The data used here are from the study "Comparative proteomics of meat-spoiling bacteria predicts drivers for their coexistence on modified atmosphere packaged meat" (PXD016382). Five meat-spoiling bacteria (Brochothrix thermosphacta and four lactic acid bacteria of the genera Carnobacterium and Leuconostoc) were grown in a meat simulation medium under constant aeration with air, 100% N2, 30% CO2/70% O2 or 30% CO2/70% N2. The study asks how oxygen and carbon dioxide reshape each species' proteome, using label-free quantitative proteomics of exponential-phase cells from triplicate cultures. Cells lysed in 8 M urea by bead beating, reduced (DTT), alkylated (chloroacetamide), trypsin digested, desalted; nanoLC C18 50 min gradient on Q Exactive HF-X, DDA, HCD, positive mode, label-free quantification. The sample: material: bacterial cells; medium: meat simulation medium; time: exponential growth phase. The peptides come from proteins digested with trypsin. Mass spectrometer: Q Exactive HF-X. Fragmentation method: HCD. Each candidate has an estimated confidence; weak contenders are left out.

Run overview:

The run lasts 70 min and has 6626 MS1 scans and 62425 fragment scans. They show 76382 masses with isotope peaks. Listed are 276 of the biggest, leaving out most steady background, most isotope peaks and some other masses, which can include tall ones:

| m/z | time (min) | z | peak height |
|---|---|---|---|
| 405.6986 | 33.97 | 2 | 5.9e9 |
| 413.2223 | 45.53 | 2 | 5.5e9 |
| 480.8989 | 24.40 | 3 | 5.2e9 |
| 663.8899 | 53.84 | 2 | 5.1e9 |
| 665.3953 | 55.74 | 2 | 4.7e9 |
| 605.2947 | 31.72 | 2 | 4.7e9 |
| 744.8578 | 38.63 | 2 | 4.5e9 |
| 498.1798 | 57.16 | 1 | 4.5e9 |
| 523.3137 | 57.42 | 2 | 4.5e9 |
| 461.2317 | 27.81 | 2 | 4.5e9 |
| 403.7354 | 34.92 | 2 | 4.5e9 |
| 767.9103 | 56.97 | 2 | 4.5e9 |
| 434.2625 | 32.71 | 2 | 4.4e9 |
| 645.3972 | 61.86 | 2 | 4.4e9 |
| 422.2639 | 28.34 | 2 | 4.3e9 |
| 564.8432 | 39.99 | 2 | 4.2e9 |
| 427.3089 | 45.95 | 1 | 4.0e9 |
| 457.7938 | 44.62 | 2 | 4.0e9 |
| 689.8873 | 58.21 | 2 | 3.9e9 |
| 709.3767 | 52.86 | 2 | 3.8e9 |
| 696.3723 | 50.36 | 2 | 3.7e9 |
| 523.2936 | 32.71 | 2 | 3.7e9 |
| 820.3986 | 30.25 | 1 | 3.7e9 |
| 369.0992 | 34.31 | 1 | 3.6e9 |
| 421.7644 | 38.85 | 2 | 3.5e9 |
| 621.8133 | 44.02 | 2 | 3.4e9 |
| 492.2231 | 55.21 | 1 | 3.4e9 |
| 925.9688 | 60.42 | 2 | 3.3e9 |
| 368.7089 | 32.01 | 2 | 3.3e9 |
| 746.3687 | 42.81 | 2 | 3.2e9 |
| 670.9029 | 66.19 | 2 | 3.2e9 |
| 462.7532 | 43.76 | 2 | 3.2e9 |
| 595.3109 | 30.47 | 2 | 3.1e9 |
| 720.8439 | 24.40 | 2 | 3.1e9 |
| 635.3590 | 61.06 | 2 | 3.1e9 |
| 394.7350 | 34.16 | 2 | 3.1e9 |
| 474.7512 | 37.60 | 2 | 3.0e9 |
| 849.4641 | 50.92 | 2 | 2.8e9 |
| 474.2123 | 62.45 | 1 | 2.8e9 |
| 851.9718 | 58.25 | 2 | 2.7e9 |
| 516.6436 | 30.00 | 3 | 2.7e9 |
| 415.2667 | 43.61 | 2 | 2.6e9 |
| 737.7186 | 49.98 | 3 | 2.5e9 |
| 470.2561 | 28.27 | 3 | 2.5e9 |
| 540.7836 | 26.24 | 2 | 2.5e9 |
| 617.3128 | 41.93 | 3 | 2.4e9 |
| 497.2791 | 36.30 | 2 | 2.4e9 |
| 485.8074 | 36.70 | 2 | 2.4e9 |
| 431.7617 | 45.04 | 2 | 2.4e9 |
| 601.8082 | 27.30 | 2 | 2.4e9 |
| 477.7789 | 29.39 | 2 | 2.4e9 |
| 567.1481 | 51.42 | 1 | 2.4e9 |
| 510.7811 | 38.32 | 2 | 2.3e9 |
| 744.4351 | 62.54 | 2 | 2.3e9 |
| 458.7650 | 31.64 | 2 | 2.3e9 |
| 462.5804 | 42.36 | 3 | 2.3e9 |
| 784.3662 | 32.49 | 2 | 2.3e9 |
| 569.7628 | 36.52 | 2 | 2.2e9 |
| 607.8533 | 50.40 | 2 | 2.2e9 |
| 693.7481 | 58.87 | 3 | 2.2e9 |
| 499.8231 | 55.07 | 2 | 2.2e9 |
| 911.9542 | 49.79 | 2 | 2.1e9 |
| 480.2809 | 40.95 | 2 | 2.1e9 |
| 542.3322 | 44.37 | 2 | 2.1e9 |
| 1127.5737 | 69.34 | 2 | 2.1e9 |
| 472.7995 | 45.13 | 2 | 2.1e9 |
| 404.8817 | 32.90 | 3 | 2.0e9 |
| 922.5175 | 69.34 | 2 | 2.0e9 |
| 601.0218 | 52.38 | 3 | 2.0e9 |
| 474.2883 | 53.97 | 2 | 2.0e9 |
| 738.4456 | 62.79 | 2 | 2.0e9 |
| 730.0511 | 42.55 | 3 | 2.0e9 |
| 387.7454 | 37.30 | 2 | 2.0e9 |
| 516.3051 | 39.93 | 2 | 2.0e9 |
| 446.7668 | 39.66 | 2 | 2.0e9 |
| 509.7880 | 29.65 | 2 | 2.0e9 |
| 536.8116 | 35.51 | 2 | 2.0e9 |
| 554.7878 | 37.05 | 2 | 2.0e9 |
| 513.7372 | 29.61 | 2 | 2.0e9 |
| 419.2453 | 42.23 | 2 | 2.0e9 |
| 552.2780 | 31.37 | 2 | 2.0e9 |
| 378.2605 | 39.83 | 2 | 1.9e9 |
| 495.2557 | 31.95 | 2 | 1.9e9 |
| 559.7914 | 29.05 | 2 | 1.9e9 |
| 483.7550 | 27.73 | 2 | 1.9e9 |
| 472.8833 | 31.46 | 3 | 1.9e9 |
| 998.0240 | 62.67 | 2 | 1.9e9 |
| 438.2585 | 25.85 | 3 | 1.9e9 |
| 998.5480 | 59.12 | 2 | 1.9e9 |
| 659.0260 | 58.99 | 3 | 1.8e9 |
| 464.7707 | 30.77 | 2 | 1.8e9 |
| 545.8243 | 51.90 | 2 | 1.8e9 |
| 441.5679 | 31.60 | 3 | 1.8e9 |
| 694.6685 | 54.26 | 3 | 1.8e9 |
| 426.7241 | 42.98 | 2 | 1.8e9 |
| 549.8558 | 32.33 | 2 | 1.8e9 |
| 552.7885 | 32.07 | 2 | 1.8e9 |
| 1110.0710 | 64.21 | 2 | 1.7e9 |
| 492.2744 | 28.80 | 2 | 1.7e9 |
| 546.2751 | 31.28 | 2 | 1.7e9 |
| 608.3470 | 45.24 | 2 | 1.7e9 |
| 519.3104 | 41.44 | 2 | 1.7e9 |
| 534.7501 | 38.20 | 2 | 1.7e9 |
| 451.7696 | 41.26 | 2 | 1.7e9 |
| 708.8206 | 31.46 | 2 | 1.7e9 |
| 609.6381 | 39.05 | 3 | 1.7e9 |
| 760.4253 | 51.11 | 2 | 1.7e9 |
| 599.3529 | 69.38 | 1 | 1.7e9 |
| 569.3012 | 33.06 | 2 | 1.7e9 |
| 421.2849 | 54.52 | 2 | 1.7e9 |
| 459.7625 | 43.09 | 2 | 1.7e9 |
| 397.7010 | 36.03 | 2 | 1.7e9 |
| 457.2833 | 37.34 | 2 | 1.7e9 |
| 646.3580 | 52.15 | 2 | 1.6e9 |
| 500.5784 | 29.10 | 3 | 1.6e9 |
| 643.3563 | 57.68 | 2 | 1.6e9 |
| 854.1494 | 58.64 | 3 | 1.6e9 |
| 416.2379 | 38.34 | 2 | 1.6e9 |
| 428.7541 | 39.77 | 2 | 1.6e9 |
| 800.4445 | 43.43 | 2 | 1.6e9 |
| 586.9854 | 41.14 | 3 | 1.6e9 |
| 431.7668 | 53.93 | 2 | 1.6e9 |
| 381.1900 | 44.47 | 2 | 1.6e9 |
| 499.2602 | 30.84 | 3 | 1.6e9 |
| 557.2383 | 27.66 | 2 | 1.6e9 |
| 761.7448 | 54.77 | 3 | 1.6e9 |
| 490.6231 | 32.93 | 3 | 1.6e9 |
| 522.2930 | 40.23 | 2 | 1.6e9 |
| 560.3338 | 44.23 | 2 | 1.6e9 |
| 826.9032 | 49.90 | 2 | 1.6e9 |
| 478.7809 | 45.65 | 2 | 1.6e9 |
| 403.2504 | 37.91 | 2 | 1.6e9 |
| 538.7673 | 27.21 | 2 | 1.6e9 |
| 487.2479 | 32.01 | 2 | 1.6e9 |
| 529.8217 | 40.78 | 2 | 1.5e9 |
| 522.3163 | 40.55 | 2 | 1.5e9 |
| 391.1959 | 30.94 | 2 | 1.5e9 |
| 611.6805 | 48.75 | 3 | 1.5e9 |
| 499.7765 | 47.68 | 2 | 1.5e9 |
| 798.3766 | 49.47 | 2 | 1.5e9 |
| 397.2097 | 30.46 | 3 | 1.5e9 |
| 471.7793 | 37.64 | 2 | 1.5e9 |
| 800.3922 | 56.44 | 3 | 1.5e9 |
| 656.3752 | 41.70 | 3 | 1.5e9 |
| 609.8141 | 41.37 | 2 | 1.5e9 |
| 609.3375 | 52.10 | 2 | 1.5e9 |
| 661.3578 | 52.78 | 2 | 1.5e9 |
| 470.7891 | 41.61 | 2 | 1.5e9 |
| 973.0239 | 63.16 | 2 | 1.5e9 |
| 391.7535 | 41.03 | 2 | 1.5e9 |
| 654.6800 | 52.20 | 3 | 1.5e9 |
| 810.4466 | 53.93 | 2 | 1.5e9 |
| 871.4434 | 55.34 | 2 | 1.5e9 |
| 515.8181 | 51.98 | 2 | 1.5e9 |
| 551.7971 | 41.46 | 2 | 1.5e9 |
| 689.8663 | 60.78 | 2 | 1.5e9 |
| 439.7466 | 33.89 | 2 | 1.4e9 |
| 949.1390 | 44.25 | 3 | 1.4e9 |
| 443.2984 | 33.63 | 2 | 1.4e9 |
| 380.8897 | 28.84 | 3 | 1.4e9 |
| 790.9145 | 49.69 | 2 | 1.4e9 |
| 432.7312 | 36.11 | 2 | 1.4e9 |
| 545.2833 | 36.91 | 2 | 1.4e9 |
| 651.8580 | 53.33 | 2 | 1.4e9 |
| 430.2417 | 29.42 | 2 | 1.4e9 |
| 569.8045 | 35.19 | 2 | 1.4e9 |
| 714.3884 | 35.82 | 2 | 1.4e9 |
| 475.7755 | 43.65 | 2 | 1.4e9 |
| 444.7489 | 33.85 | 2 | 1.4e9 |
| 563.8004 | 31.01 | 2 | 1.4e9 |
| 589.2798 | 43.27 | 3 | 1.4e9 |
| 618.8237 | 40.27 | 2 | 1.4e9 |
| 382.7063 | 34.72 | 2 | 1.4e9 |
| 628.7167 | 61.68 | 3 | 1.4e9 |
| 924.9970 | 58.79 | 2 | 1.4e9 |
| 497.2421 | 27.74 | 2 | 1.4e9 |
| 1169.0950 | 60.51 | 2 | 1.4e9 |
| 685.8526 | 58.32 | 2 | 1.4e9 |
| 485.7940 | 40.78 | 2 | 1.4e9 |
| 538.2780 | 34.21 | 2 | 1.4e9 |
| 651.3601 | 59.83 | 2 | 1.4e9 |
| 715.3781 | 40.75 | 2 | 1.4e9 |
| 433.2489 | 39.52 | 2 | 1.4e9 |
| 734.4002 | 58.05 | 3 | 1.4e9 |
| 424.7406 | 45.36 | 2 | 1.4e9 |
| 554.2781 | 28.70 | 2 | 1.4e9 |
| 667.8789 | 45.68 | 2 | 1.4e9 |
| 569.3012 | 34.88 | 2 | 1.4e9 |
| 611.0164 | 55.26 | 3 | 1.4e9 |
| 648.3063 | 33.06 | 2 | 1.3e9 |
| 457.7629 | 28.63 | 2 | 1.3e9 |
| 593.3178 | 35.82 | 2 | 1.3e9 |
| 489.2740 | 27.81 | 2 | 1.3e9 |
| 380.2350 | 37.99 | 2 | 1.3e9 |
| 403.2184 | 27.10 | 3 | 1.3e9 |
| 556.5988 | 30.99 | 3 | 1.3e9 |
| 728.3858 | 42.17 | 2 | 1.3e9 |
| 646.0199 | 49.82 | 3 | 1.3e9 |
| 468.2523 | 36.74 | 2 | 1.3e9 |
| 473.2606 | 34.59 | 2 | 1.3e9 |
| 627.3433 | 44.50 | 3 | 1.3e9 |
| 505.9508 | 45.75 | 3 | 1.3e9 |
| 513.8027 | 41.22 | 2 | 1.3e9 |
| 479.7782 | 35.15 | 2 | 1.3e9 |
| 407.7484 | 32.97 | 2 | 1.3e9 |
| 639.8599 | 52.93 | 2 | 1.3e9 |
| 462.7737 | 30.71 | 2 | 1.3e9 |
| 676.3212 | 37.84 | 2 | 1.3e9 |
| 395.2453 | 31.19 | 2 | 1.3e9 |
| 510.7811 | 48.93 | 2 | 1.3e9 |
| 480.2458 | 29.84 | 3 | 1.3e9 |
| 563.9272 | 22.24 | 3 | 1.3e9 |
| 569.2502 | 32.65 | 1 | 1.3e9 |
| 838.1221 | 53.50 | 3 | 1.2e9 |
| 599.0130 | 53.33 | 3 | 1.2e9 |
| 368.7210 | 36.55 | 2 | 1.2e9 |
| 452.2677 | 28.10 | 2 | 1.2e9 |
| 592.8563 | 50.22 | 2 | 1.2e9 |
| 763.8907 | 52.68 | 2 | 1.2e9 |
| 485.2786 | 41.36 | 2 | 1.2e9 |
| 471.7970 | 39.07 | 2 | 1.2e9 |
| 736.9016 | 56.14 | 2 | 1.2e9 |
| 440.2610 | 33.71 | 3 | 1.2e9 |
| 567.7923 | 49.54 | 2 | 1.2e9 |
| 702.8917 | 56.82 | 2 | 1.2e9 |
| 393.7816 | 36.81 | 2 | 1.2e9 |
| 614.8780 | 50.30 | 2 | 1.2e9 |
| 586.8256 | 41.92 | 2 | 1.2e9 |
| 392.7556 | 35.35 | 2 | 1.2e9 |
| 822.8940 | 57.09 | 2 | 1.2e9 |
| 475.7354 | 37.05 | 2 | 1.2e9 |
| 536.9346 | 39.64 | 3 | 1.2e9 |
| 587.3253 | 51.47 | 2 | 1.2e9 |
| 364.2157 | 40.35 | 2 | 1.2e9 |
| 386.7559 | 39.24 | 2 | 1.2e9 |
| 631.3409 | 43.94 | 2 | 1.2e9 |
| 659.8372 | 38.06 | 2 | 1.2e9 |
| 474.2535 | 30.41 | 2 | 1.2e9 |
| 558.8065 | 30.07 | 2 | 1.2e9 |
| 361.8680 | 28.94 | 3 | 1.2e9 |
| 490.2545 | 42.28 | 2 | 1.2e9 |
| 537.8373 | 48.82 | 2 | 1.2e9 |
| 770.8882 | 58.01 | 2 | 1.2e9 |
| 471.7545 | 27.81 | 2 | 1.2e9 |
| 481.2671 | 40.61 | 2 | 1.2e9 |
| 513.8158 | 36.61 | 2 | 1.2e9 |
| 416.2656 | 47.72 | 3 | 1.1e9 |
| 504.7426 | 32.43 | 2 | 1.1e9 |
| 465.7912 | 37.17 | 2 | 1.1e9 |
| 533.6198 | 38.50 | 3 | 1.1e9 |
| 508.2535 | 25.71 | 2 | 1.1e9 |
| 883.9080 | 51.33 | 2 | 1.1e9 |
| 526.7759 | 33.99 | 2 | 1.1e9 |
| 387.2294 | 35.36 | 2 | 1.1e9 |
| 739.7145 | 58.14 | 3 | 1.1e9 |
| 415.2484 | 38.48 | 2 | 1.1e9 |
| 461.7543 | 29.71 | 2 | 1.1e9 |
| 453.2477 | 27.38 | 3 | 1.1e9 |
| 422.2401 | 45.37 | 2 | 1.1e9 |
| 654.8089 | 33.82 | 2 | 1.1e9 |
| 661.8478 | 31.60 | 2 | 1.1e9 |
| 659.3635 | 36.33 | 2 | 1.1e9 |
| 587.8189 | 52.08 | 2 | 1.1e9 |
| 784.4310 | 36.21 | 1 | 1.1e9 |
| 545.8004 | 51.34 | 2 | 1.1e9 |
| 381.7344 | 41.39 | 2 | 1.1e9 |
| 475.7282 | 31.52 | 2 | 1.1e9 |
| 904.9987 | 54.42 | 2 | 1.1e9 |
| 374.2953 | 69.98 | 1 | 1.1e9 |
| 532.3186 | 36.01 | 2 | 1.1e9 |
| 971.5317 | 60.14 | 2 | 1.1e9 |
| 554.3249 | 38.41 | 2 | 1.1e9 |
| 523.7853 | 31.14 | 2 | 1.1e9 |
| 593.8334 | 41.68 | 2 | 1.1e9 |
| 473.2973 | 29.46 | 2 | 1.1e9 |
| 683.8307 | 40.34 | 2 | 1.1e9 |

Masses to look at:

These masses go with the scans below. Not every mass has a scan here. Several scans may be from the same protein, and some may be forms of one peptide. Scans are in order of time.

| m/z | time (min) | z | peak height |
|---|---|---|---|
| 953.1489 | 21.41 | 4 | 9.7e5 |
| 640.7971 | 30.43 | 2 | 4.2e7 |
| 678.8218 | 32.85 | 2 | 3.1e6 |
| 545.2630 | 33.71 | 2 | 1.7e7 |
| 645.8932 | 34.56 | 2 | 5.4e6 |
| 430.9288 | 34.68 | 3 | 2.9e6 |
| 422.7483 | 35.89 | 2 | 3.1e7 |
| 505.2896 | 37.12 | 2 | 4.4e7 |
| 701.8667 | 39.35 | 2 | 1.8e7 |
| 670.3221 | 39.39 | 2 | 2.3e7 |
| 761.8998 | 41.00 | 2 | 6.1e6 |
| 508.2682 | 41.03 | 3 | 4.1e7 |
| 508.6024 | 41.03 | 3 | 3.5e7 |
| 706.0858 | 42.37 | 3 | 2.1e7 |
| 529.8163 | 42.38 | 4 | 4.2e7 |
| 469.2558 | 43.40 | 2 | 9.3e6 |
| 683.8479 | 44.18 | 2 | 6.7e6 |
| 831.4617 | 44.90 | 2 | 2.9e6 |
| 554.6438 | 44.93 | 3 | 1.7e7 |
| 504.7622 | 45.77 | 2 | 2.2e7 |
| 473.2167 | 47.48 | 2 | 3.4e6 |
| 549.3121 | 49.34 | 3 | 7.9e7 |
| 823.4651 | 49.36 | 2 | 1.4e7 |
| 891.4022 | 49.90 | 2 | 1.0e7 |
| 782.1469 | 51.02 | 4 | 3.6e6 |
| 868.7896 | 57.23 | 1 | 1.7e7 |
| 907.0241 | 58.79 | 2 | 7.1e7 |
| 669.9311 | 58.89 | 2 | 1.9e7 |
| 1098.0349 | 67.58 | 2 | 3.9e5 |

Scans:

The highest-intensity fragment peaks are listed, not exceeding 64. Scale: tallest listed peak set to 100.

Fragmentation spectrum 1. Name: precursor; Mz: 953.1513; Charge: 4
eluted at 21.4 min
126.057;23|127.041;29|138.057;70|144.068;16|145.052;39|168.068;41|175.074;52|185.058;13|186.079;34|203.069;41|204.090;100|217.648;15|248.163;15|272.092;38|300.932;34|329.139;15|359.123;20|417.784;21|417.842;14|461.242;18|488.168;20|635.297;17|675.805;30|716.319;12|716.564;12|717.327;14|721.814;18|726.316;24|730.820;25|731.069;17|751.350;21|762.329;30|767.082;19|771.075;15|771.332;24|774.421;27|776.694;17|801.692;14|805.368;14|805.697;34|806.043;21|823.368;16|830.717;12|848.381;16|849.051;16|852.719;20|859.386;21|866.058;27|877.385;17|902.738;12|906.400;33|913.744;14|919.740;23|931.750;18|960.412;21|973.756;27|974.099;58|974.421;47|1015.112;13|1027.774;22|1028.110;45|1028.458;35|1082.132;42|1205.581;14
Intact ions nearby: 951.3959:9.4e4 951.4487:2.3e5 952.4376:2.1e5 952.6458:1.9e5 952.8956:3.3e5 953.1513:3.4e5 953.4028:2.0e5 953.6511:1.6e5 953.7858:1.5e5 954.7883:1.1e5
Suggested sequence: no reliable match

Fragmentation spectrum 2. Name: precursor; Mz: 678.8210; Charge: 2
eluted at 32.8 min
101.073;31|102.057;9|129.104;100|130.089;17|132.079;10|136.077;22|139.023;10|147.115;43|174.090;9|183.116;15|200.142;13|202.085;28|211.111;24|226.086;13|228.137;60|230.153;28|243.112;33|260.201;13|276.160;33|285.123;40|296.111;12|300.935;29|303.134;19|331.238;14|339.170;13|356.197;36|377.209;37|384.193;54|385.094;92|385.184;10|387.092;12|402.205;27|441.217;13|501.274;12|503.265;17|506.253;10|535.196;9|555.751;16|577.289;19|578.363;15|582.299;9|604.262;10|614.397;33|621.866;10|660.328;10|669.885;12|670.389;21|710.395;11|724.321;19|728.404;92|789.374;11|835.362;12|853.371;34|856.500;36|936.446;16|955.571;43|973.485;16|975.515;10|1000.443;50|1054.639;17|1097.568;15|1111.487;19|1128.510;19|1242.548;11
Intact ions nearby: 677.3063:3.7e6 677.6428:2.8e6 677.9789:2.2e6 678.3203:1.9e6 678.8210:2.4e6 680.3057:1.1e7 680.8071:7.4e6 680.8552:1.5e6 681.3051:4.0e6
Suggested sequence: INQFEM(ox)AETKE at M+1 (0.99)
Assignments:
276.16	y(2)
377.21	y(3)
506.25	y(4)
577.29	y(5)
724.32	y(6)
853.37	y(7)
1000.44	y(8)
1128.51	y(9)
1242.55	y(10)
228.14	b(2)
356.20	b(3)
503.27	b(4)
660.33	y(6)-CH4SO
789.37	y(7)-CH4SO
835.36	y(7)-H2O
936.45	y(8)-CH4SO
1111.49	y(9)-NH3
555.75	y(9)-H2O²⁺
211.11	b(2)-NH3
339.17	b(3)-NH3
200.14	a(2)
101.07	immonium Q
102.06	immonium E

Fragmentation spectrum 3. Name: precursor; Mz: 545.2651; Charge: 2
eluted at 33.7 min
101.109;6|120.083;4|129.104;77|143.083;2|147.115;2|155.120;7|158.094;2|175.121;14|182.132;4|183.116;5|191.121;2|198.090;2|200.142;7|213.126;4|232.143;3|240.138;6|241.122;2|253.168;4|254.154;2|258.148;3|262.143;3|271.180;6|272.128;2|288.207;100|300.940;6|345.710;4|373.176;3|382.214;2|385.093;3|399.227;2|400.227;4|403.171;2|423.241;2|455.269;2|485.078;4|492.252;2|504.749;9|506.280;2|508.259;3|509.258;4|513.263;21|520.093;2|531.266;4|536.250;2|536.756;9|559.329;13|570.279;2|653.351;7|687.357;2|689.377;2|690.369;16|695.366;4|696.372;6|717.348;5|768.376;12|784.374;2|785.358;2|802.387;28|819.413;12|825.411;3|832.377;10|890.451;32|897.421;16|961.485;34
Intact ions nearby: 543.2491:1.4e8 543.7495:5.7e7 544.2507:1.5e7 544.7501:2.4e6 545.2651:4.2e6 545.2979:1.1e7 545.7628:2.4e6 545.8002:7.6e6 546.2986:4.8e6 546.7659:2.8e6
Suggested sequence: KEDFM(ox)TFR (0.90)
Assignments:
175.12	y(1)
423.24	y(3)
570.28	y(4)
717.35	y(5)
832.38	y(6)
258.15	b(2)
373.18	b(3)
158.09	y(1)-NH3
506.28	y(4)-CH4SO
653.35	y(5)-CH4SO
768.38	y(6)-CH4SO
897.42	y(7)-CH4SO
240.14	b(2)-H2O
241.12	b(2)-NH3
101.11	a(1)
513.26	parent-CH4SO²⁺
120.08	immonium F

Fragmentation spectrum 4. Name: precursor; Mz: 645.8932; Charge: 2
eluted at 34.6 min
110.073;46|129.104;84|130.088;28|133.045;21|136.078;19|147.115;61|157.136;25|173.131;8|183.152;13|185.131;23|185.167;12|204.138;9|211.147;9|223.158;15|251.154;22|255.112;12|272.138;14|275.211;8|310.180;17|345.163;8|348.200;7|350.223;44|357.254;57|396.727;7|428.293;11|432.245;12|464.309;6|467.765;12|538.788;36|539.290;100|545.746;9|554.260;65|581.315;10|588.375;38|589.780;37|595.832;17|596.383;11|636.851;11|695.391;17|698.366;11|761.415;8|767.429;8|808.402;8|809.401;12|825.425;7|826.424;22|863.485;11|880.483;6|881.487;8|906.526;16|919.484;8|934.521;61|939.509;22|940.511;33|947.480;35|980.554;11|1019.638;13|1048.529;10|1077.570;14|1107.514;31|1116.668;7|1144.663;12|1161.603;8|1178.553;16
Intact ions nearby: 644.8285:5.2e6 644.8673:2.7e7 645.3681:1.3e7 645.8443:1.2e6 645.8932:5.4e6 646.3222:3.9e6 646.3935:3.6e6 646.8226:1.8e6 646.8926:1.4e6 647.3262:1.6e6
Suggested sequence: DRPVVQPAAPIK (0.90)
Assignments:
147.12	y(1)
357.25	y(3)
428.29	y(4)
596.38	y(6)
1019.64	y(10)
588.38	y(11)²⁺
272.14	b(2)
695.39	b(6)
348.20	b(6)²⁺
396.73	b(7)²⁺
863.49	b(8)
432.25	b(8)²⁺
934.52	b(9)
467.77	b(9)²⁺
1144.66	b(11)
129.10	y(1)-H2O
130.09	y(1)-NH3
255.11	b(2)-NH3
906.53	a(9)
1116.67	a(11)

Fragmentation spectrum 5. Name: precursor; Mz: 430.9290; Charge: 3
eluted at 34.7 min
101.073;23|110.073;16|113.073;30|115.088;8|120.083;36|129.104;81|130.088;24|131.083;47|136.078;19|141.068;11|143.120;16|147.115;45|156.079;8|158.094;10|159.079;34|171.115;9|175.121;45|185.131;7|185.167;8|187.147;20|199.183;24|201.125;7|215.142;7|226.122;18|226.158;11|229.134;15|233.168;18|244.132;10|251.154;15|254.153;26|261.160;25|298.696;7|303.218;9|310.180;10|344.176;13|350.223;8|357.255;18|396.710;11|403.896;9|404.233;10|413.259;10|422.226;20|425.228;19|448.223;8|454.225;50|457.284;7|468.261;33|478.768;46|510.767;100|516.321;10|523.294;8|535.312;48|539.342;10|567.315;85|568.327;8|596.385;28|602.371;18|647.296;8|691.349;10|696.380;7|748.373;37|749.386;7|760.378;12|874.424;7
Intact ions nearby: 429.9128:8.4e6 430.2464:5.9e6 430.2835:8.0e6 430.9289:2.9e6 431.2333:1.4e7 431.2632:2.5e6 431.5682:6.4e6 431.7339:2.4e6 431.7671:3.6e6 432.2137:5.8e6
The same neutral mass as scan 4, at another charge and at about the same time. Shared peaks include that scan's y(1), y(3) and y(6).
Suggested sequence: DRPVVQPAAPIK (0.90)
Assignments:
147.12	y(1)
357.26	y(3)
596.39	y(6)
298.70	y(6)²⁺
468.26	b(4)
129.10	y(1)-H2O
130.09	y(1)-NH3
226.12	b(4)-NH3²⁺
101.07	immonium Q

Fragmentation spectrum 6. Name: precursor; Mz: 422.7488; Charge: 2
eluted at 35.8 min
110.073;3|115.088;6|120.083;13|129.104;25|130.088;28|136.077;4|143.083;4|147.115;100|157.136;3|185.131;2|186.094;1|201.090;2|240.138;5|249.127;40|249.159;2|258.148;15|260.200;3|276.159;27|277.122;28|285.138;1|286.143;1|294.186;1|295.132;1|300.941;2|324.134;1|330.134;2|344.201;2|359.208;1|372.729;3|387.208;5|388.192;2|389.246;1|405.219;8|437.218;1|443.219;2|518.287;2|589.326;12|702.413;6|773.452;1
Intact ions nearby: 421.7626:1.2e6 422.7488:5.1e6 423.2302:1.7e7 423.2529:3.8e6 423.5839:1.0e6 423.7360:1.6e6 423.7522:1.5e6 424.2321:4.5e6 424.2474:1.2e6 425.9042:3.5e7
Suggested sequence: AAIAEELK (0.98)
Assignments:
147.12	y(1)
260.20	y(2)
389.25	y(3)
518.29	y(4)
589.33	y(5)
702.41	y(6)
773.45	y(7)
143.08	b(2)
129.10	y(1)-H2O
130.09	y(1)-NH3
115.09	a(2)
157.14	internal AI-CO
185.13	internal AI
201.09	internal AE
330.13	internal AEE
443.22	internal IAEE

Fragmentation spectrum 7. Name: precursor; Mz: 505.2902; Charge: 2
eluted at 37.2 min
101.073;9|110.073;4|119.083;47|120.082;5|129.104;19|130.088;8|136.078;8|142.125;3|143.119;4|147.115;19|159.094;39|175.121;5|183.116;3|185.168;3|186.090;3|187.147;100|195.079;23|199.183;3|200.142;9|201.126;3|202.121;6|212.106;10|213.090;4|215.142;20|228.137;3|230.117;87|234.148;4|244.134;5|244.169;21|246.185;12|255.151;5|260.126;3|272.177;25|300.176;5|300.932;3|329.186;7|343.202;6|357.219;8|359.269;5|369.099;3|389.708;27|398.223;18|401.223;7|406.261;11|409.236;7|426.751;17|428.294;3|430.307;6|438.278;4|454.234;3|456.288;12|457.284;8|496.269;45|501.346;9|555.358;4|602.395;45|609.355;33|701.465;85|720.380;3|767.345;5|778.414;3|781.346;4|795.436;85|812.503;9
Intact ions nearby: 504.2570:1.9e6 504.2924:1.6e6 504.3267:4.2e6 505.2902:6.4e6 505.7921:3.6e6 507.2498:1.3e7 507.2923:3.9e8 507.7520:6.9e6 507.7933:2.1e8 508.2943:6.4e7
Suggested sequence: TIWLSHPR (0.99)
Assignments:
175.12	y(1)
272.18	y(2)
409.24	y(3)
496.27	y(4)
609.36	y(5)
795.44	y(6)
398.22	y(6)²⁺
215.14	b(2)
401.22	b(3)
255.15	y(2)-NH3
778.41	y(6)-NH3
389.71	y(6)-NH3²⁺
187.15	a(2)
183.12	internal LS-H2O
201.13	internal LS
300.18	internal IW
110.07	immonium H
159.09	immonium W

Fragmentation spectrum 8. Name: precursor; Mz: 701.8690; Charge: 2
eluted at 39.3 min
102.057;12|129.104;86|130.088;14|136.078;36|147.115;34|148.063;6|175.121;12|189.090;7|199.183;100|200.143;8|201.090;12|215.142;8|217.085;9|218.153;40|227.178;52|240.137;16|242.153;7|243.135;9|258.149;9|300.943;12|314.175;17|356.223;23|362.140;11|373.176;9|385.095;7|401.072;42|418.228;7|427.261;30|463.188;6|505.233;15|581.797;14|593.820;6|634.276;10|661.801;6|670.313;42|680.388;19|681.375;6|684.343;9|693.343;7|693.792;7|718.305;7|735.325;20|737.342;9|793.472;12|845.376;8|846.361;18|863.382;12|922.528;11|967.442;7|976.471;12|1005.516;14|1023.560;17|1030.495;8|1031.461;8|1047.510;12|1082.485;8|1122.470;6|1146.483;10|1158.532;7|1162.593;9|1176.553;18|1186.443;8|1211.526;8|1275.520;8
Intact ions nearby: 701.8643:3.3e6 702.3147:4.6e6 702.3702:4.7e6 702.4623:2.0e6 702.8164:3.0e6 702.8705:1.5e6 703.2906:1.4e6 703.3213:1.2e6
Suggested sequence: LIEALQTEKDNE (0.99)
Assignments:
148.06	y(1)
505.23	y(4)
634.28	y(5)
735.33	y(6)
863.38	y(7)
976.47	y(8)
1047.51	y(9)
1176.55	y(10)
227.18	b(2)
356.22	b(3)
427.26	b(4)
718.31	y(6)-NH3
845.38	y(7)-H2O
846.36	y(7)-NH3
199.18	a(2)
314.18	internal IEA
373.18	internal EKD
102.06	immonium E

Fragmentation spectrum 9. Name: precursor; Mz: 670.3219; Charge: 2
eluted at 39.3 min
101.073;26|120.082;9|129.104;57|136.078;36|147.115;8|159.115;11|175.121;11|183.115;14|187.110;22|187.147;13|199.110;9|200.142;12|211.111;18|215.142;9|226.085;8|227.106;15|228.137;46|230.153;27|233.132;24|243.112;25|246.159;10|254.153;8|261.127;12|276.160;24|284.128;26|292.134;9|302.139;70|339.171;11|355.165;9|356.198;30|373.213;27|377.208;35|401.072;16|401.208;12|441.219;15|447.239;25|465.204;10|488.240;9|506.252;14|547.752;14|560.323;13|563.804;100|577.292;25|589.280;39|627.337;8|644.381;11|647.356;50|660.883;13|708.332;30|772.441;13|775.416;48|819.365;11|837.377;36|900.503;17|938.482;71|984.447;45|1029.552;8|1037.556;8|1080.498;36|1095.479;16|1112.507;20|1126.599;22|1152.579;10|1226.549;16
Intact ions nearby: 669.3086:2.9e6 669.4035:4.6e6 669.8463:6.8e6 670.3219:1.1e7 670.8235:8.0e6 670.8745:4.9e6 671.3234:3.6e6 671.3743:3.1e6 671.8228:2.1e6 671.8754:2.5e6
Suggested sequence: INQFEMAETKE (0.99)
Assignments:
276.16	y(2)
377.21	y(3)
506.25	y(4)
577.29	y(5)
708.33	y(6)
837.38	y(7)
984.45	y(8)
1112.51	y(9)
1226.55	y(10)
228.14	b(2)
356.20	b(3)
488.24	y(4)-H2O
819.37	y(7)-H2O
1095.48	y(9)-NH3
547.75	y(9)-H2O²⁺
211.11	b(2)-NH3
339.17	b(3)-NH3
200.14	a(2)
101.07	immonium Q
120.08	immonium F
Probable co-eluting peptide: VSDVYQSISNAR (2+), giving y(1) 175.12, b(2) 187.11, y(2) 246.16, b(3) 302.14, b(4) 401.21, y(4) 447.24, y(5) 560.32, y(6) 647.36, y(7) 775.42, y(8) 938.48, y(9) 1037.56, y(10) 1152.58

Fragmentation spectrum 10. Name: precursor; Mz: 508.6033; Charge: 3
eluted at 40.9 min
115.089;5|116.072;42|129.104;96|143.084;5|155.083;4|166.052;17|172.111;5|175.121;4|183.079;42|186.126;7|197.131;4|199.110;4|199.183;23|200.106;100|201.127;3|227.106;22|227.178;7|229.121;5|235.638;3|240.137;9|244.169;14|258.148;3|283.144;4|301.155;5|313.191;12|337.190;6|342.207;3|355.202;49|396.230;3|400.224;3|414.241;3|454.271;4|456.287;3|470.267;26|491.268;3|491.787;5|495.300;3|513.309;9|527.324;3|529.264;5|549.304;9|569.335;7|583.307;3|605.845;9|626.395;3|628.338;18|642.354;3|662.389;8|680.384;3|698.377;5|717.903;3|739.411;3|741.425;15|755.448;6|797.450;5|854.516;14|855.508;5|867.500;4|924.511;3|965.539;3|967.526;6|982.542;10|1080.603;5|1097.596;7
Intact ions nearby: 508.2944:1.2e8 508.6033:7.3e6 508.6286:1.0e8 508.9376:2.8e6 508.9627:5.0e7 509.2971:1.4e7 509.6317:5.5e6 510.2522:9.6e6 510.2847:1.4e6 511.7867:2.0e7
Suggested sequence: no reliable match

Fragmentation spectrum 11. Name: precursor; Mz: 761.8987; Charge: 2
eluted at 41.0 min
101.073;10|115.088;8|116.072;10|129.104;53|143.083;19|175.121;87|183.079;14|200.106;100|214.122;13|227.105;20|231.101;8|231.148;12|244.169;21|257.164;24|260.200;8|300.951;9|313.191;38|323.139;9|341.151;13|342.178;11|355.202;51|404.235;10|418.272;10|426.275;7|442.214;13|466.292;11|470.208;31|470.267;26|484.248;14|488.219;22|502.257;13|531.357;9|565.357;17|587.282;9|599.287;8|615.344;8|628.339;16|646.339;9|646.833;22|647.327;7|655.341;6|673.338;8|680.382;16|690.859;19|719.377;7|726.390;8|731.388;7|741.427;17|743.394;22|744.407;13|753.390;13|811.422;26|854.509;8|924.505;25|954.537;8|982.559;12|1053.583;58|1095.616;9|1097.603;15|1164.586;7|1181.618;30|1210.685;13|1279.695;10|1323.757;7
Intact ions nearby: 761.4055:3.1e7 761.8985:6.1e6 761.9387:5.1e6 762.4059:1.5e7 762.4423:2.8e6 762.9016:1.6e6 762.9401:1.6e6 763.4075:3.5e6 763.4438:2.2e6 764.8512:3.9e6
Suggested sequence: AAAQQELMDVYKR (0.99)
Assignments:
175.12	y(1)
565.36	y(4)
680.38	y(5)
811.42	y(6)
924.51	y(7)
1181.62	y(9)
655.34	y(10)²⁺
690.86	y(11)²⁺
143.08	b(2)
214.12	b(3)
342.18	b(4)
599.29	b(6)
1164.59	y(9)-NH3
646.34	y(10)-H2O²⁺
646.83	y(10)-NH3²⁺
115.09	a(2)
753.39	parent-NH3²⁺
101.07	immonium Q
Probable co-eluting peptide: AQIIDGKVEVPEKP (2+), giving y(1) 116.07, b(2) 200.11, y(2) 244.17, b(3) 313.19, b(4) 426.28, y(4) 470.27, b(9) 954.54, y(10) 1097.60, y(11) 1210.69

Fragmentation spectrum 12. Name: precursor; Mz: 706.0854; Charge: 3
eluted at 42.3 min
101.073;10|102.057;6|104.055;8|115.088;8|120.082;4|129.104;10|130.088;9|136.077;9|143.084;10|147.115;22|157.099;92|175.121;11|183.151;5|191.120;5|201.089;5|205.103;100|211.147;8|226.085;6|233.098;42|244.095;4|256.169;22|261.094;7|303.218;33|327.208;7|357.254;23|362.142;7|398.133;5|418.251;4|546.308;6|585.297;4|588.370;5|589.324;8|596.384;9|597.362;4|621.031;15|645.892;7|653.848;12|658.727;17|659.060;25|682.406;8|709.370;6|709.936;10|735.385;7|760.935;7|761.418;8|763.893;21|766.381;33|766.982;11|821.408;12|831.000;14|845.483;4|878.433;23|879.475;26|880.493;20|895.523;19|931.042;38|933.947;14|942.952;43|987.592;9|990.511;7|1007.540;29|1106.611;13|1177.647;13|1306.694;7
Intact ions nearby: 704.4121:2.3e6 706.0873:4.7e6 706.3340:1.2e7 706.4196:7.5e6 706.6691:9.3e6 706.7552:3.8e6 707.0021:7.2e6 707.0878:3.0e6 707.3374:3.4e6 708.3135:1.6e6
Relative to scan 4, the neutral mass is about 825.46 Da heavier. Recurring here: scan 4's y(1), y(3), y(6) and y(11)²⁺. Moved by the same mass, divided by the ion's charge: that scan's b(6)²⁺ to 760.94 (b(14)²⁺ here), b(9)²⁺ to 880.49 (b(17)²⁺ here).
Suggested sequence: AAIAEELKDRPVVQPAAPIK (0.99)
Assignments:
147.12	y(1)
357.25	y(3)
596.38	y(6)
588.37	y(11)²⁺
645.89	y(12)²⁺
709.94	y(13)²⁺
831.00	y(15)²⁺
895.52	y(16)²⁺
931.04	y(17)²⁺
621.03	y(17)³⁺
987.59	y(18)²⁺
658.73	y(18)³⁺
682.41	y(19)³⁺
143.08	b(2)
256.17	b(3)
327.21	b(4)
585.30	b(6)
760.94	b(14)²⁺
880.49	b(17)²⁺
129.10	y(1)-H2O
130.09	y(1)-NH3
589.32	b(11)-NH3²⁺
115.09	a(2)
101.07	immonium Q
102.06	immonium E
659.06	y(18)³⁺ M+1

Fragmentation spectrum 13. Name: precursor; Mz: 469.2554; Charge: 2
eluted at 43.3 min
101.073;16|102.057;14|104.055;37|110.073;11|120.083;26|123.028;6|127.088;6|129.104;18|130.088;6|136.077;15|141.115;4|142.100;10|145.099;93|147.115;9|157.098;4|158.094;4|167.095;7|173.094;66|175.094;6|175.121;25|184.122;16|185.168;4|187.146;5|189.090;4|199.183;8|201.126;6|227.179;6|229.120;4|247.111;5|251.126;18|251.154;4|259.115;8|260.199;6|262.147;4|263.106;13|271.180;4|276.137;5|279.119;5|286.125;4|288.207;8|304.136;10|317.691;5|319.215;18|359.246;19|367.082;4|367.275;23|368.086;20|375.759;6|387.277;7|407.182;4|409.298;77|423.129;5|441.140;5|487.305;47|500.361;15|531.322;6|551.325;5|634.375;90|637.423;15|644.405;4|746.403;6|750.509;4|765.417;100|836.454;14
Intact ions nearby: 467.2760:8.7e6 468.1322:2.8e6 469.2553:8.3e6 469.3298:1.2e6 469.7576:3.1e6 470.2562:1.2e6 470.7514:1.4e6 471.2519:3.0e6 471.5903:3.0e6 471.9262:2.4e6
Suggested sequence: TAMFQAIR (0.99)
Assignments:
175.12	y(1)
288.21	y(2)
359.25	y(3)
487.31	y(4)
634.38	y(5)
317.69	y(5)²⁺
765.42	y(6)
836.45	y(7)
173.09	b(2)
304.14	b(3)
158.09	y(1)-NH3
271.18	y(2)-NH3
286.13	b(3)-H2O
145.10	a(2)
251.13	internal MF-CO
276.14	internal FQ
279.12	internal MF
407.18	internal MFQ
101.07	immonium Q
104.06	immonium M
120.08	immonium F

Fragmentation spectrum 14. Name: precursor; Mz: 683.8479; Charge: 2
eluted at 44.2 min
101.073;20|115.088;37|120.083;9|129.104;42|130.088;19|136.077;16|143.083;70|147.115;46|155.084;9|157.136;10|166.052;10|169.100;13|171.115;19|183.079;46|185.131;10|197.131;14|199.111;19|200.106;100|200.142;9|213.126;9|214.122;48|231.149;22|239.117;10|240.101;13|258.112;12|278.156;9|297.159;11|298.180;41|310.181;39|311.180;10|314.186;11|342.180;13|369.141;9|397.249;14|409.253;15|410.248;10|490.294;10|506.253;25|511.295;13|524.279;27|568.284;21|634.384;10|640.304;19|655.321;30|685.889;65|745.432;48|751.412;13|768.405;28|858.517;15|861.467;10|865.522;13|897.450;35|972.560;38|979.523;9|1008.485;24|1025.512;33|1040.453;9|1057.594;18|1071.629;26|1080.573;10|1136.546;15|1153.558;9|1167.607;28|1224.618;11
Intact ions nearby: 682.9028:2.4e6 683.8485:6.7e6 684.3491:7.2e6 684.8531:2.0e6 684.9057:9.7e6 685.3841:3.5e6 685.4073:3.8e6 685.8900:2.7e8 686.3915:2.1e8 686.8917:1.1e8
Relative to scan 11, the neutral mass is about 156.10 Da lighter. Recurring here: scan 11's b(2), b(3) and b(4). Shifted by that mass: that scan's y(4) to 409.25 (y(3) here), y(5) to 524.28 (y(4) here), y(6) to 655.32 (y(5) here), y(7) to 768.41 (y(6) here), y(9) to 1025.51 (y(8) here).
Suggested sequence: AAAQQELMDVYK (0.99)
Assignments:
147.12	y(1)
310.18	y(2)
409.25	y(3)
524.28	y(4)
655.32	y(5)
768.41	y(6)
897.45	y(7)
1025.51	y(8)
1224.62	y(10)
143.08	b(2)
214.12	b(3)
342.18	b(4)
129.10	y(1)-H2O
130.09	y(1)-NH3
1008.49	y(8)-NH3
1136.55	y(9)-NH3
568.28	y(9)-H2O²⁺
115.09	a(2)
314.19	a(4)
101.07	immonium Q
136.08	immonium Y
Probable co-eluting peptide: AQSTDINFTIEK (2+), giving b(2) 200.11, y(4) 490.29, y(6) 751.41, y(8) 979.52, y(9) 1080.57, y(10) 1167.61

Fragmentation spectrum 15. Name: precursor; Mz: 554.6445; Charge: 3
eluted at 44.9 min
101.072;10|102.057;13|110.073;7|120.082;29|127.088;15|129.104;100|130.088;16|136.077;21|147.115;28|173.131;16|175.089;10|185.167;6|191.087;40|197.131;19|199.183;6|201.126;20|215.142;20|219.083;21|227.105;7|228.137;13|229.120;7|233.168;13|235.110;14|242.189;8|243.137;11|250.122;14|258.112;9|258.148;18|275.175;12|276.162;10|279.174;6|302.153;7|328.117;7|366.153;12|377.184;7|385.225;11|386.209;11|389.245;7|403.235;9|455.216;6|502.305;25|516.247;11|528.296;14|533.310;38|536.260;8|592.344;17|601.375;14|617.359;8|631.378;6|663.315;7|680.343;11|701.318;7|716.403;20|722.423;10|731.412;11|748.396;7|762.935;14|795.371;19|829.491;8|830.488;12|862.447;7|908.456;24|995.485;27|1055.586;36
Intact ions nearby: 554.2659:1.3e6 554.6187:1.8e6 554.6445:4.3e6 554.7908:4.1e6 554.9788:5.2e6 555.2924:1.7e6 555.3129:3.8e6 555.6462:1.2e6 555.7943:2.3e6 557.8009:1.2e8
Suggested sequence: M(ox)AFIKPELDVVQQK (0.99)
Assignments:
147.12	y(1)
275.18	y(2)
403.24	y(3)
502.31	y(4)
601.38	y(5)
716.40	y(6)
829.49	y(7)
1055.59	y(9)
528.30	y(9)²⁺
592.34	y(10)²⁺
722.42	y(12)²⁺
219.08	b(2)
366.15	b(3)
129.10	y(1)-H2O
130.09	y(1)-NH3
258.15	y(2)-NH3
385.23	y(3)-H2O
386.21	y(3)-NH3
302.15	b(3)-CH4SO
191.09	a(2)
533.31	parent-CH4SO³⁺
101.07	immonium Q
102.06	immonium E
120.08	immonium F

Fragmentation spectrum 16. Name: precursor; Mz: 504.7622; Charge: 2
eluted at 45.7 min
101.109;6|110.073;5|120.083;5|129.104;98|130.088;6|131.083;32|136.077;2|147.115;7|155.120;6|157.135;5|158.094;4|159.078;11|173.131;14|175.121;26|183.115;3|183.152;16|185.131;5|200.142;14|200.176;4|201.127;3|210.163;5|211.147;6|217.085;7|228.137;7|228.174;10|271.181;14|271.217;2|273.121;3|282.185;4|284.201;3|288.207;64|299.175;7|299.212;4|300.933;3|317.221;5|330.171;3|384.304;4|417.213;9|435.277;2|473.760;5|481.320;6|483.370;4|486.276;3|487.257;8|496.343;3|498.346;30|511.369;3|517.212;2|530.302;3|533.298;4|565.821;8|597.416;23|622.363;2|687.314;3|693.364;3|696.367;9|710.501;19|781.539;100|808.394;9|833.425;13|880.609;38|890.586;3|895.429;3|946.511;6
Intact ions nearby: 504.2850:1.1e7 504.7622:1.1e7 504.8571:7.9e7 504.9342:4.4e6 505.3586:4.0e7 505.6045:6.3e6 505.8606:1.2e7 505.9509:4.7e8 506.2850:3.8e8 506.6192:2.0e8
Suggested sequence: ISDEEFLR (0.99)
Assignments:
175.12	y(1)
288.21	y(2)
435.28	y(3)
693.36	y(5)
808.39	y(6)
895.43	y(7)
201.13	b(2)
158.09	y(1)-NH3
271.18	y(2)-NH3
183.12	b(2)-H2O
173.13	a(2)
120.08	immonium F
Probable co-eluting peptide: KVAIVPILR (2+), giving b(2) 228.17, b(3) 299.21, y(4) 498.35, b(5) 511.37, y(5) 597.42, y(6) 710.50, y(7) 781.54, y(8) 880.61

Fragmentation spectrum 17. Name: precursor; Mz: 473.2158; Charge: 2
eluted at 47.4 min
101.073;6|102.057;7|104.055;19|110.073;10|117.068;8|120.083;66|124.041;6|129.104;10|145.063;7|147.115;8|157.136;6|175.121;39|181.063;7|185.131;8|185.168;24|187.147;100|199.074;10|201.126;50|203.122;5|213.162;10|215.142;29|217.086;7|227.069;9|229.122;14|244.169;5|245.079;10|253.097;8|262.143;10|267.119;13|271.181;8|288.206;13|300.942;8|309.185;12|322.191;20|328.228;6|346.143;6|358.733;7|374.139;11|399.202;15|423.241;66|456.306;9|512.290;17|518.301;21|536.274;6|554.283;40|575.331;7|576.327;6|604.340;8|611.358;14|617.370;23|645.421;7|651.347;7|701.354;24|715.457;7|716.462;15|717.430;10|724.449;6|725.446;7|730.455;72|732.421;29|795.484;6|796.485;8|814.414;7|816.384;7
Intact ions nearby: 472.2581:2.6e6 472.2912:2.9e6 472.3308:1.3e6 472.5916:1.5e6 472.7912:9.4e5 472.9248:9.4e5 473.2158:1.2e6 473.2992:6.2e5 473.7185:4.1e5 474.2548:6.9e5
Suggested sequence: EDFMTFR (0.99)
Assignments:
175.12	y(1)
322.19	y(2)
423.24	y(3)
554.28	y(4)
701.35	y(5)
816.38	y(6)
245.08	b(2)
536.27	y(4)-H2O
227.07	b(2)-H2O
374.14	b(3)-H2O
102.06	a(1)
217.09	a(2)
104.06	immonium M
120.08	immonium F
Probable co-eluting peptide: GSGM(ox)SALALVLHDK (3+), giving b(2) 145.06, y(1) 147.12, y(2) 262.14, y(3) 399.20, y(4) 512.29, y(5) 611.36, y(6) 724.45, y(7) 795.48

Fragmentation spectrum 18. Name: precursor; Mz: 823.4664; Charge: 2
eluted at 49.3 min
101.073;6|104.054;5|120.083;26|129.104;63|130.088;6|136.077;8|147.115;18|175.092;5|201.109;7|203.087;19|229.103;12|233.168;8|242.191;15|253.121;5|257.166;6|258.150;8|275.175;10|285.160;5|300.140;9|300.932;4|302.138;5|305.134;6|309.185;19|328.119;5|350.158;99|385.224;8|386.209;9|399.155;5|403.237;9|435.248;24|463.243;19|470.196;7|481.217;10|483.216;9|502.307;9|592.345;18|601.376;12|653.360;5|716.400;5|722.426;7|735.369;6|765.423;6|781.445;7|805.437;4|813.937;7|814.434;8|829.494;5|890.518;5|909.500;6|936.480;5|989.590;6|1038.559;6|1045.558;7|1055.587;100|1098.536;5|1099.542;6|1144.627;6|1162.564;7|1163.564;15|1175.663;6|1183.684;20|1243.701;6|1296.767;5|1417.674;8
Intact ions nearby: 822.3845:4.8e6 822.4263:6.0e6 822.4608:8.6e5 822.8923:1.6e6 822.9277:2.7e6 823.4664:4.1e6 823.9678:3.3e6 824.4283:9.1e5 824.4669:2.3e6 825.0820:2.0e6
Against scan 15, this peptide measures about 15.99 Da lighter. The peaks in common include that scan's y(3), y(4), y(5), y(6), y(7), y(9), y(10)²⁺ and y(12)²⁺. Shifted by that mass: scan 15's b(2) to 203.09, b(3) to 350.16.
Suggested sequence: MAFIKPELDVVQQK (0.99)
Assignments:
147.12	y(1)
275.18	y(2)
403.24	y(3)
502.31	y(4)
601.38	y(5)
716.40	y(6)
829.49	y(7)
1055.59	y(9)
1183.68	y(10)
592.35	y(10)²⁺
1296.77	y(11)
722.43	y(12)²⁺
203.09	b(2)
350.16	b(3)
463.24	b(4)
1045.56	b(9)
1144.63	b(10)
1243.70	b(11)
129.10	y(1)-H2O
130.09	y(1)-NH3
257.17	y(2)-H2O
258.15	y(2)-NH3
385.22	y(3)-H2O
386.21	y(3)-NH3
1038.56	y(9)-NH3
175.09	a(2)
435.25	a(4)
242.19	internal IK
653.36	internal PELDVV
101.07	immonium Q
104.05	immonium M
120.08	immonium F

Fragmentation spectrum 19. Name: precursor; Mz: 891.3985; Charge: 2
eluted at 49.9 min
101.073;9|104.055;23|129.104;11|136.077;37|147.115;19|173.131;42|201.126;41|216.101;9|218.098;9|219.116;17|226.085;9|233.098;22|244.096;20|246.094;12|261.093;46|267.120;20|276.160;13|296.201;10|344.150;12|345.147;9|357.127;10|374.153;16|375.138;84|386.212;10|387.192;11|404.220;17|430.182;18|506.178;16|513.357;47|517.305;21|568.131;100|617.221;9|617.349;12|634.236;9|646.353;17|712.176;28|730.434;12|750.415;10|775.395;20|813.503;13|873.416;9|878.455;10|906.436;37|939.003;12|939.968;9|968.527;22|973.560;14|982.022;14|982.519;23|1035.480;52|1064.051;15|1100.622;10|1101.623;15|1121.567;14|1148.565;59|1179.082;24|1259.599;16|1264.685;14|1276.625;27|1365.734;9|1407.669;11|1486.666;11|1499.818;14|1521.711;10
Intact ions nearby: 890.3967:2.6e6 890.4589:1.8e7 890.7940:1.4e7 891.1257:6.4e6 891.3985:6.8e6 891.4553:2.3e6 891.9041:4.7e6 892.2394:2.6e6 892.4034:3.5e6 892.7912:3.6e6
Suggested sequence: MENMQLEMEELQEK (0.90)
Assignments:
147.12	y(1)
276.16	y(2)
404.22	y(3)
517.31	y(4)
646.35	y(5)
775.40	y(6)
906.44	y(7)
1035.48	y(8)
1148.57	y(9)
1276.63	y(10)
1407.67	y(11)
1521.71	y(12)
261.09	b(2)
375.14	b(3)
506.18	b(4)
634.24	b(5)
129.10	y(1)-H2O
386.21	y(3)-H2O
387.19	y(3)-NH3
1259.60	y(10)-NH3
357.13	b(3)-H2O
233.10	a(2)
216.10	internal EN-CO
218.10	internal NM-CO
226.09	internal EN-H2O
244.10	internal EN
246.09	internal NM
374.15	internal NMQ
101.07	immonium Q
104.06	immonium M

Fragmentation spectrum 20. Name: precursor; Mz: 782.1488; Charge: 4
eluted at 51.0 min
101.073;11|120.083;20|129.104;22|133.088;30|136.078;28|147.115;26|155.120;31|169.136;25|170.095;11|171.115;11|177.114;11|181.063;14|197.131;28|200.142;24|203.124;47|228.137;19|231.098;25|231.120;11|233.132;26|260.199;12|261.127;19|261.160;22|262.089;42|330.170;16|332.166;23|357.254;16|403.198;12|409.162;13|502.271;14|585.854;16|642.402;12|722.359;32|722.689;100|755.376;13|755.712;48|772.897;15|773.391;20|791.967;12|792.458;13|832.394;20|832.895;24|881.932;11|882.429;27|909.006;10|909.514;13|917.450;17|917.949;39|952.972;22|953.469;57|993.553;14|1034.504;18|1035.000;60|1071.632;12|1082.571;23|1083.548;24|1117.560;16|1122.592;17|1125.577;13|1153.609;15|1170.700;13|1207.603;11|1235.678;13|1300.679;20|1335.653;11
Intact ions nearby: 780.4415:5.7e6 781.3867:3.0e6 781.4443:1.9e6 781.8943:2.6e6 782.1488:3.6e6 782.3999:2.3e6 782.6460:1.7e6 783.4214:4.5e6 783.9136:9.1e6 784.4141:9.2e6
Suggested sequence: unknown

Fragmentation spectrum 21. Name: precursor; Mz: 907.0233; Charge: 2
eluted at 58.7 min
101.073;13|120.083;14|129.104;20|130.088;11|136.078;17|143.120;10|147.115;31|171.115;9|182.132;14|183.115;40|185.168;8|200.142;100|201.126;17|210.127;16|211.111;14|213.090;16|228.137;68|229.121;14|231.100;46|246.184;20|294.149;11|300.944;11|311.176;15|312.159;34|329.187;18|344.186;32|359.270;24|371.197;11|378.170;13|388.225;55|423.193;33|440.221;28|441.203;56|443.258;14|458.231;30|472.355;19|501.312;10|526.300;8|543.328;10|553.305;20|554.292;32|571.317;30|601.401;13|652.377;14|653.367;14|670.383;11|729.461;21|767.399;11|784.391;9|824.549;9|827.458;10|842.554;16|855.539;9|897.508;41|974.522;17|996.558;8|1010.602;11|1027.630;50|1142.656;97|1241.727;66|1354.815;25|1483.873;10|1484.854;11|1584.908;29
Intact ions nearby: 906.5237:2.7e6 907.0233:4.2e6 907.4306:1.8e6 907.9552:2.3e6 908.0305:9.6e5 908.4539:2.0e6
Suggested sequence: QVTELVDGQIQELLVK at M+1 (0.99)
Assignments:
147.12	y(1)
246.18	y(2)
359.27	y(3)
472.36	y(4)
601.40	y(5)
729.46	y(6)
842.55	y(7)
1027.63	y(9)
1142.66	y(10)
1241.73	y(11)
1354.82	y(12)
1584.91	y(14)
228.14	b(2)
329.19	b(3)
458.23	b(4)
571.32	b(5)
670.38	b(6)
129.10	y(1)-H2O
130.09	y(1)-NH3
1010.60	y(9)-NH3
210.13	b(2)-H2O
211.11	b(2)-NH3
311.18	b(3)-H2O
312.16	b(3)-NH3
440.22	b(4)-H2O
441.20	b(4)-NH3
553.31	b(5)-H2O
554.29	b(5)-NH3
652.38	b(6)-H2O
767.40	b(7)-H2O
101.07	a(1)
200.14	a(2)
897.51	parent-H2O²⁺
183.12	internal VT-H2O
201.13	internal VT
213.09	internal TE-H2O
231.10	internal TE
344.19	internal TEL
371.20	internal IQE
443.26	internal VTEL

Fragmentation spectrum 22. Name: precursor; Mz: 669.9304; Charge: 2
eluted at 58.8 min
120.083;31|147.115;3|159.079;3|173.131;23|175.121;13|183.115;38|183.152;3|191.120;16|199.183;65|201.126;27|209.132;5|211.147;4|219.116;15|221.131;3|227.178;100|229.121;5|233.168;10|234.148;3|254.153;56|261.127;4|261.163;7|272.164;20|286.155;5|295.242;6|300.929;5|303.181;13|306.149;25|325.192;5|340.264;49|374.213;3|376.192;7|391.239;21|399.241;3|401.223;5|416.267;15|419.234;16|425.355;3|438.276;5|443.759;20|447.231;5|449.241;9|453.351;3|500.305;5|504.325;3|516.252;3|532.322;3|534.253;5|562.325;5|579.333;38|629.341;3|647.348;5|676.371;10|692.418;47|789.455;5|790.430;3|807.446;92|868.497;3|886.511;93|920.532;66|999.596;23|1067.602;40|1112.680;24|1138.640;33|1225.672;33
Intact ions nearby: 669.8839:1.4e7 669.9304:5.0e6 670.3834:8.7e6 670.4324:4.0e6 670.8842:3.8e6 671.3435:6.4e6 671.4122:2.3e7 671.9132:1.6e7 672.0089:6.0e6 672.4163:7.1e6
Suggested sequence: IIILPLNLSQSK (0.99)
Assignments:
147.12	y(1)
234.15	y(2)
449.24	y(4)
562.33	y(5)
676.37	y(6)
789.46	y(7)
886.51	y(8)
443.76	y(8)²⁺
999.60	y(9)
500.31	y(9)²⁺
1112.68	y(10)
227.18	b(2)
340.26	b(3)
453.35	b(4)
868.50	y(8)-H2O
199.18	a(2)
425.36	a(4)
325.19	internal PLN
438.28	internal LPLN
Probable co-eluting peptide: ISAFLDIYIQR (2+), giving y(1) 175.12, b(2) 201.13, b(3) 272.16, y(2) 303.18, y(3) 416.27, b(4) 419.23, b(5) 532.32, y(4) 579.33, b(6) 647.35, y(5) 692.42, y(6) 807.45, y(7) 920.53, y(8) 1067.60, y(9) 1138.64, y(10) 1225.67

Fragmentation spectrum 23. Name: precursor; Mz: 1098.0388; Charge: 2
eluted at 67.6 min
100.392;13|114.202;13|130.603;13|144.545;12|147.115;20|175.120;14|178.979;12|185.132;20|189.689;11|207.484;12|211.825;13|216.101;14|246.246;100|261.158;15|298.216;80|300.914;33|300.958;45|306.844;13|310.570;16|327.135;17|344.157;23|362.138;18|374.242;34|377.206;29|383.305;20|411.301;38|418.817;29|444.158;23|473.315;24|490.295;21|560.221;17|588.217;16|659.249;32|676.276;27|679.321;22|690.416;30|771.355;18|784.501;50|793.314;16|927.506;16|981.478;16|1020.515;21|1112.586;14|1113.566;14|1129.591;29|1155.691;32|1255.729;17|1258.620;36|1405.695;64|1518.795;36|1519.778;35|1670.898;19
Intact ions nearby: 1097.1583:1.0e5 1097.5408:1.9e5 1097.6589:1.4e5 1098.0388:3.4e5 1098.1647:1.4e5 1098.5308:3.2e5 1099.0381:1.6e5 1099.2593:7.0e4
Suggested sequence: TNQM(ox)NALFEFYESLLTEK at M+1 (0.99)
Assignments:
147.12	y(1)
377.21	y(3)
490.30	y(4)
690.42	y(6)
1129.59	y(9)
1258.62	y(10)
1405.70	y(11)
1518.80	y(12)
216.10	b(2)
344.16	b(3)
676.28	b(6)
1112.59	y(9)-NH3
981.48	y(16)-NH3²⁺
327.14	b(3)-NH3
588.22	b(5)-NH3
659.25	b(6)-NH3
771.36	b(7)-H2O

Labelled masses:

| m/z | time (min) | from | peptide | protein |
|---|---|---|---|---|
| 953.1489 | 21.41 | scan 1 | unassigned | - |
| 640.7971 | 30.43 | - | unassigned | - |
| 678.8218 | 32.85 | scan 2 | INQFEM(ox)AETKE at M+1 | zapA |
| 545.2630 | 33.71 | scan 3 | KEDFM(ox)TFR | Uncharacterized protein (A0AAW9JSA0) |
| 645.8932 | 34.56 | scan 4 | DRPVVQPAAPIK | yidC |
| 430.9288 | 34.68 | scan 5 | DRPVVQPAAPIK | yidC |
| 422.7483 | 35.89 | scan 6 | AAIAEELK | yidC |
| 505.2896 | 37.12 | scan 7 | TIWLSHPR | Uncharacterized protein (A0AAW9JSA0) |
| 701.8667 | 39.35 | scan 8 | LIEALQTEKDNE | UPF0122 protein RAK27_17255 (A0AAW9K744) |
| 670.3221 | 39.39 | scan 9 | INQFEMAETKE | zapA |
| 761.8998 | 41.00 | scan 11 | AAAQQELMDVYKR | yidC |
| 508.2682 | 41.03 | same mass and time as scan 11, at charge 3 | AAAQQELMDVYKR | yidC |
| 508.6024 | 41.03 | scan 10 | unassigned | - |
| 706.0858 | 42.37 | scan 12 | AAIAEELKDRPVVQPAAPIK | yidC |
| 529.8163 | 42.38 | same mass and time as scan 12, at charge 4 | AAIAEELKDRPVVQPAAPIK | yidC |
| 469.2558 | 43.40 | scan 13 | TAMFQAIR | yidC |
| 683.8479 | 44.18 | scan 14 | AAAQQELMDVYK | yidC |
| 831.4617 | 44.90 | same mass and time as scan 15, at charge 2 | M(ox)AFIKPELDVVQQK | yidC |
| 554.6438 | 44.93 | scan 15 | M(ox)AFIKPELDVVQQK | yidC |
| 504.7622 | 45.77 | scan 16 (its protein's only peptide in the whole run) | ISDEEFLR | DnaD domain protein (A0AAW8RH08) (rests on one peptide) |
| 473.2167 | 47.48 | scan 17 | EDFMTFR | Uncharacterized protein (A0AAW9JSA0) |
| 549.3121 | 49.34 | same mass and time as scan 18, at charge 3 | MAFIKPELDVVQQK | yidC |
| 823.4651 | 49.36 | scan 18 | MAFIKPELDVVQQK | yidC |
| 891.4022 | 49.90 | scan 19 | MENMQLEMEELQEK | zapA |
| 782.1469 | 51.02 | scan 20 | unassigned | - |
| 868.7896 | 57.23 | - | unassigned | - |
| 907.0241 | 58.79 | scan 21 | QVTELVDGQIQELLVK at M+1 | Uncharacterized protein (A0AAW9JSA0) |
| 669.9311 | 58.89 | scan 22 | IIILPLNLSQSK | yidC |
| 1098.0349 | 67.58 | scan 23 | TNQM(ox)NALFEFYESLLTEK at M+1 | UPF0122 protein RAK27_17255 (A0AAW9K744) |

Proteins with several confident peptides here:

- Scans 2, 9 and 19: 2 peptides of Cell division protein ZapA (zapA, A0AAW9JSZ5). These scans cover residues 73-97 of its 97 residues.
- Scans 3, 7, 17 and 21: 4 peptides of Uncharacterized protein (RAK27_07450, A0AAW9JSA0). These scans cover residues 9-40 of its 66 residues.
- Scans 4, 5, 6, 11, 12, 13, 14, 15, 18 and 22: 8 peptides of Membrane protein insertase YidC (yidC, A0AAW9K1B9). These scans cover residues 72-83, 92-105, 116-128, 150-157 and 256-275 of its 304 residues.
- Scans 8 and 23: 2 peptides of UPF0122 protein RAK27_17255 (RAK27_17255, A0AAW9K744). These scans cover residues 6-23 and 103-114 of its 114 residues.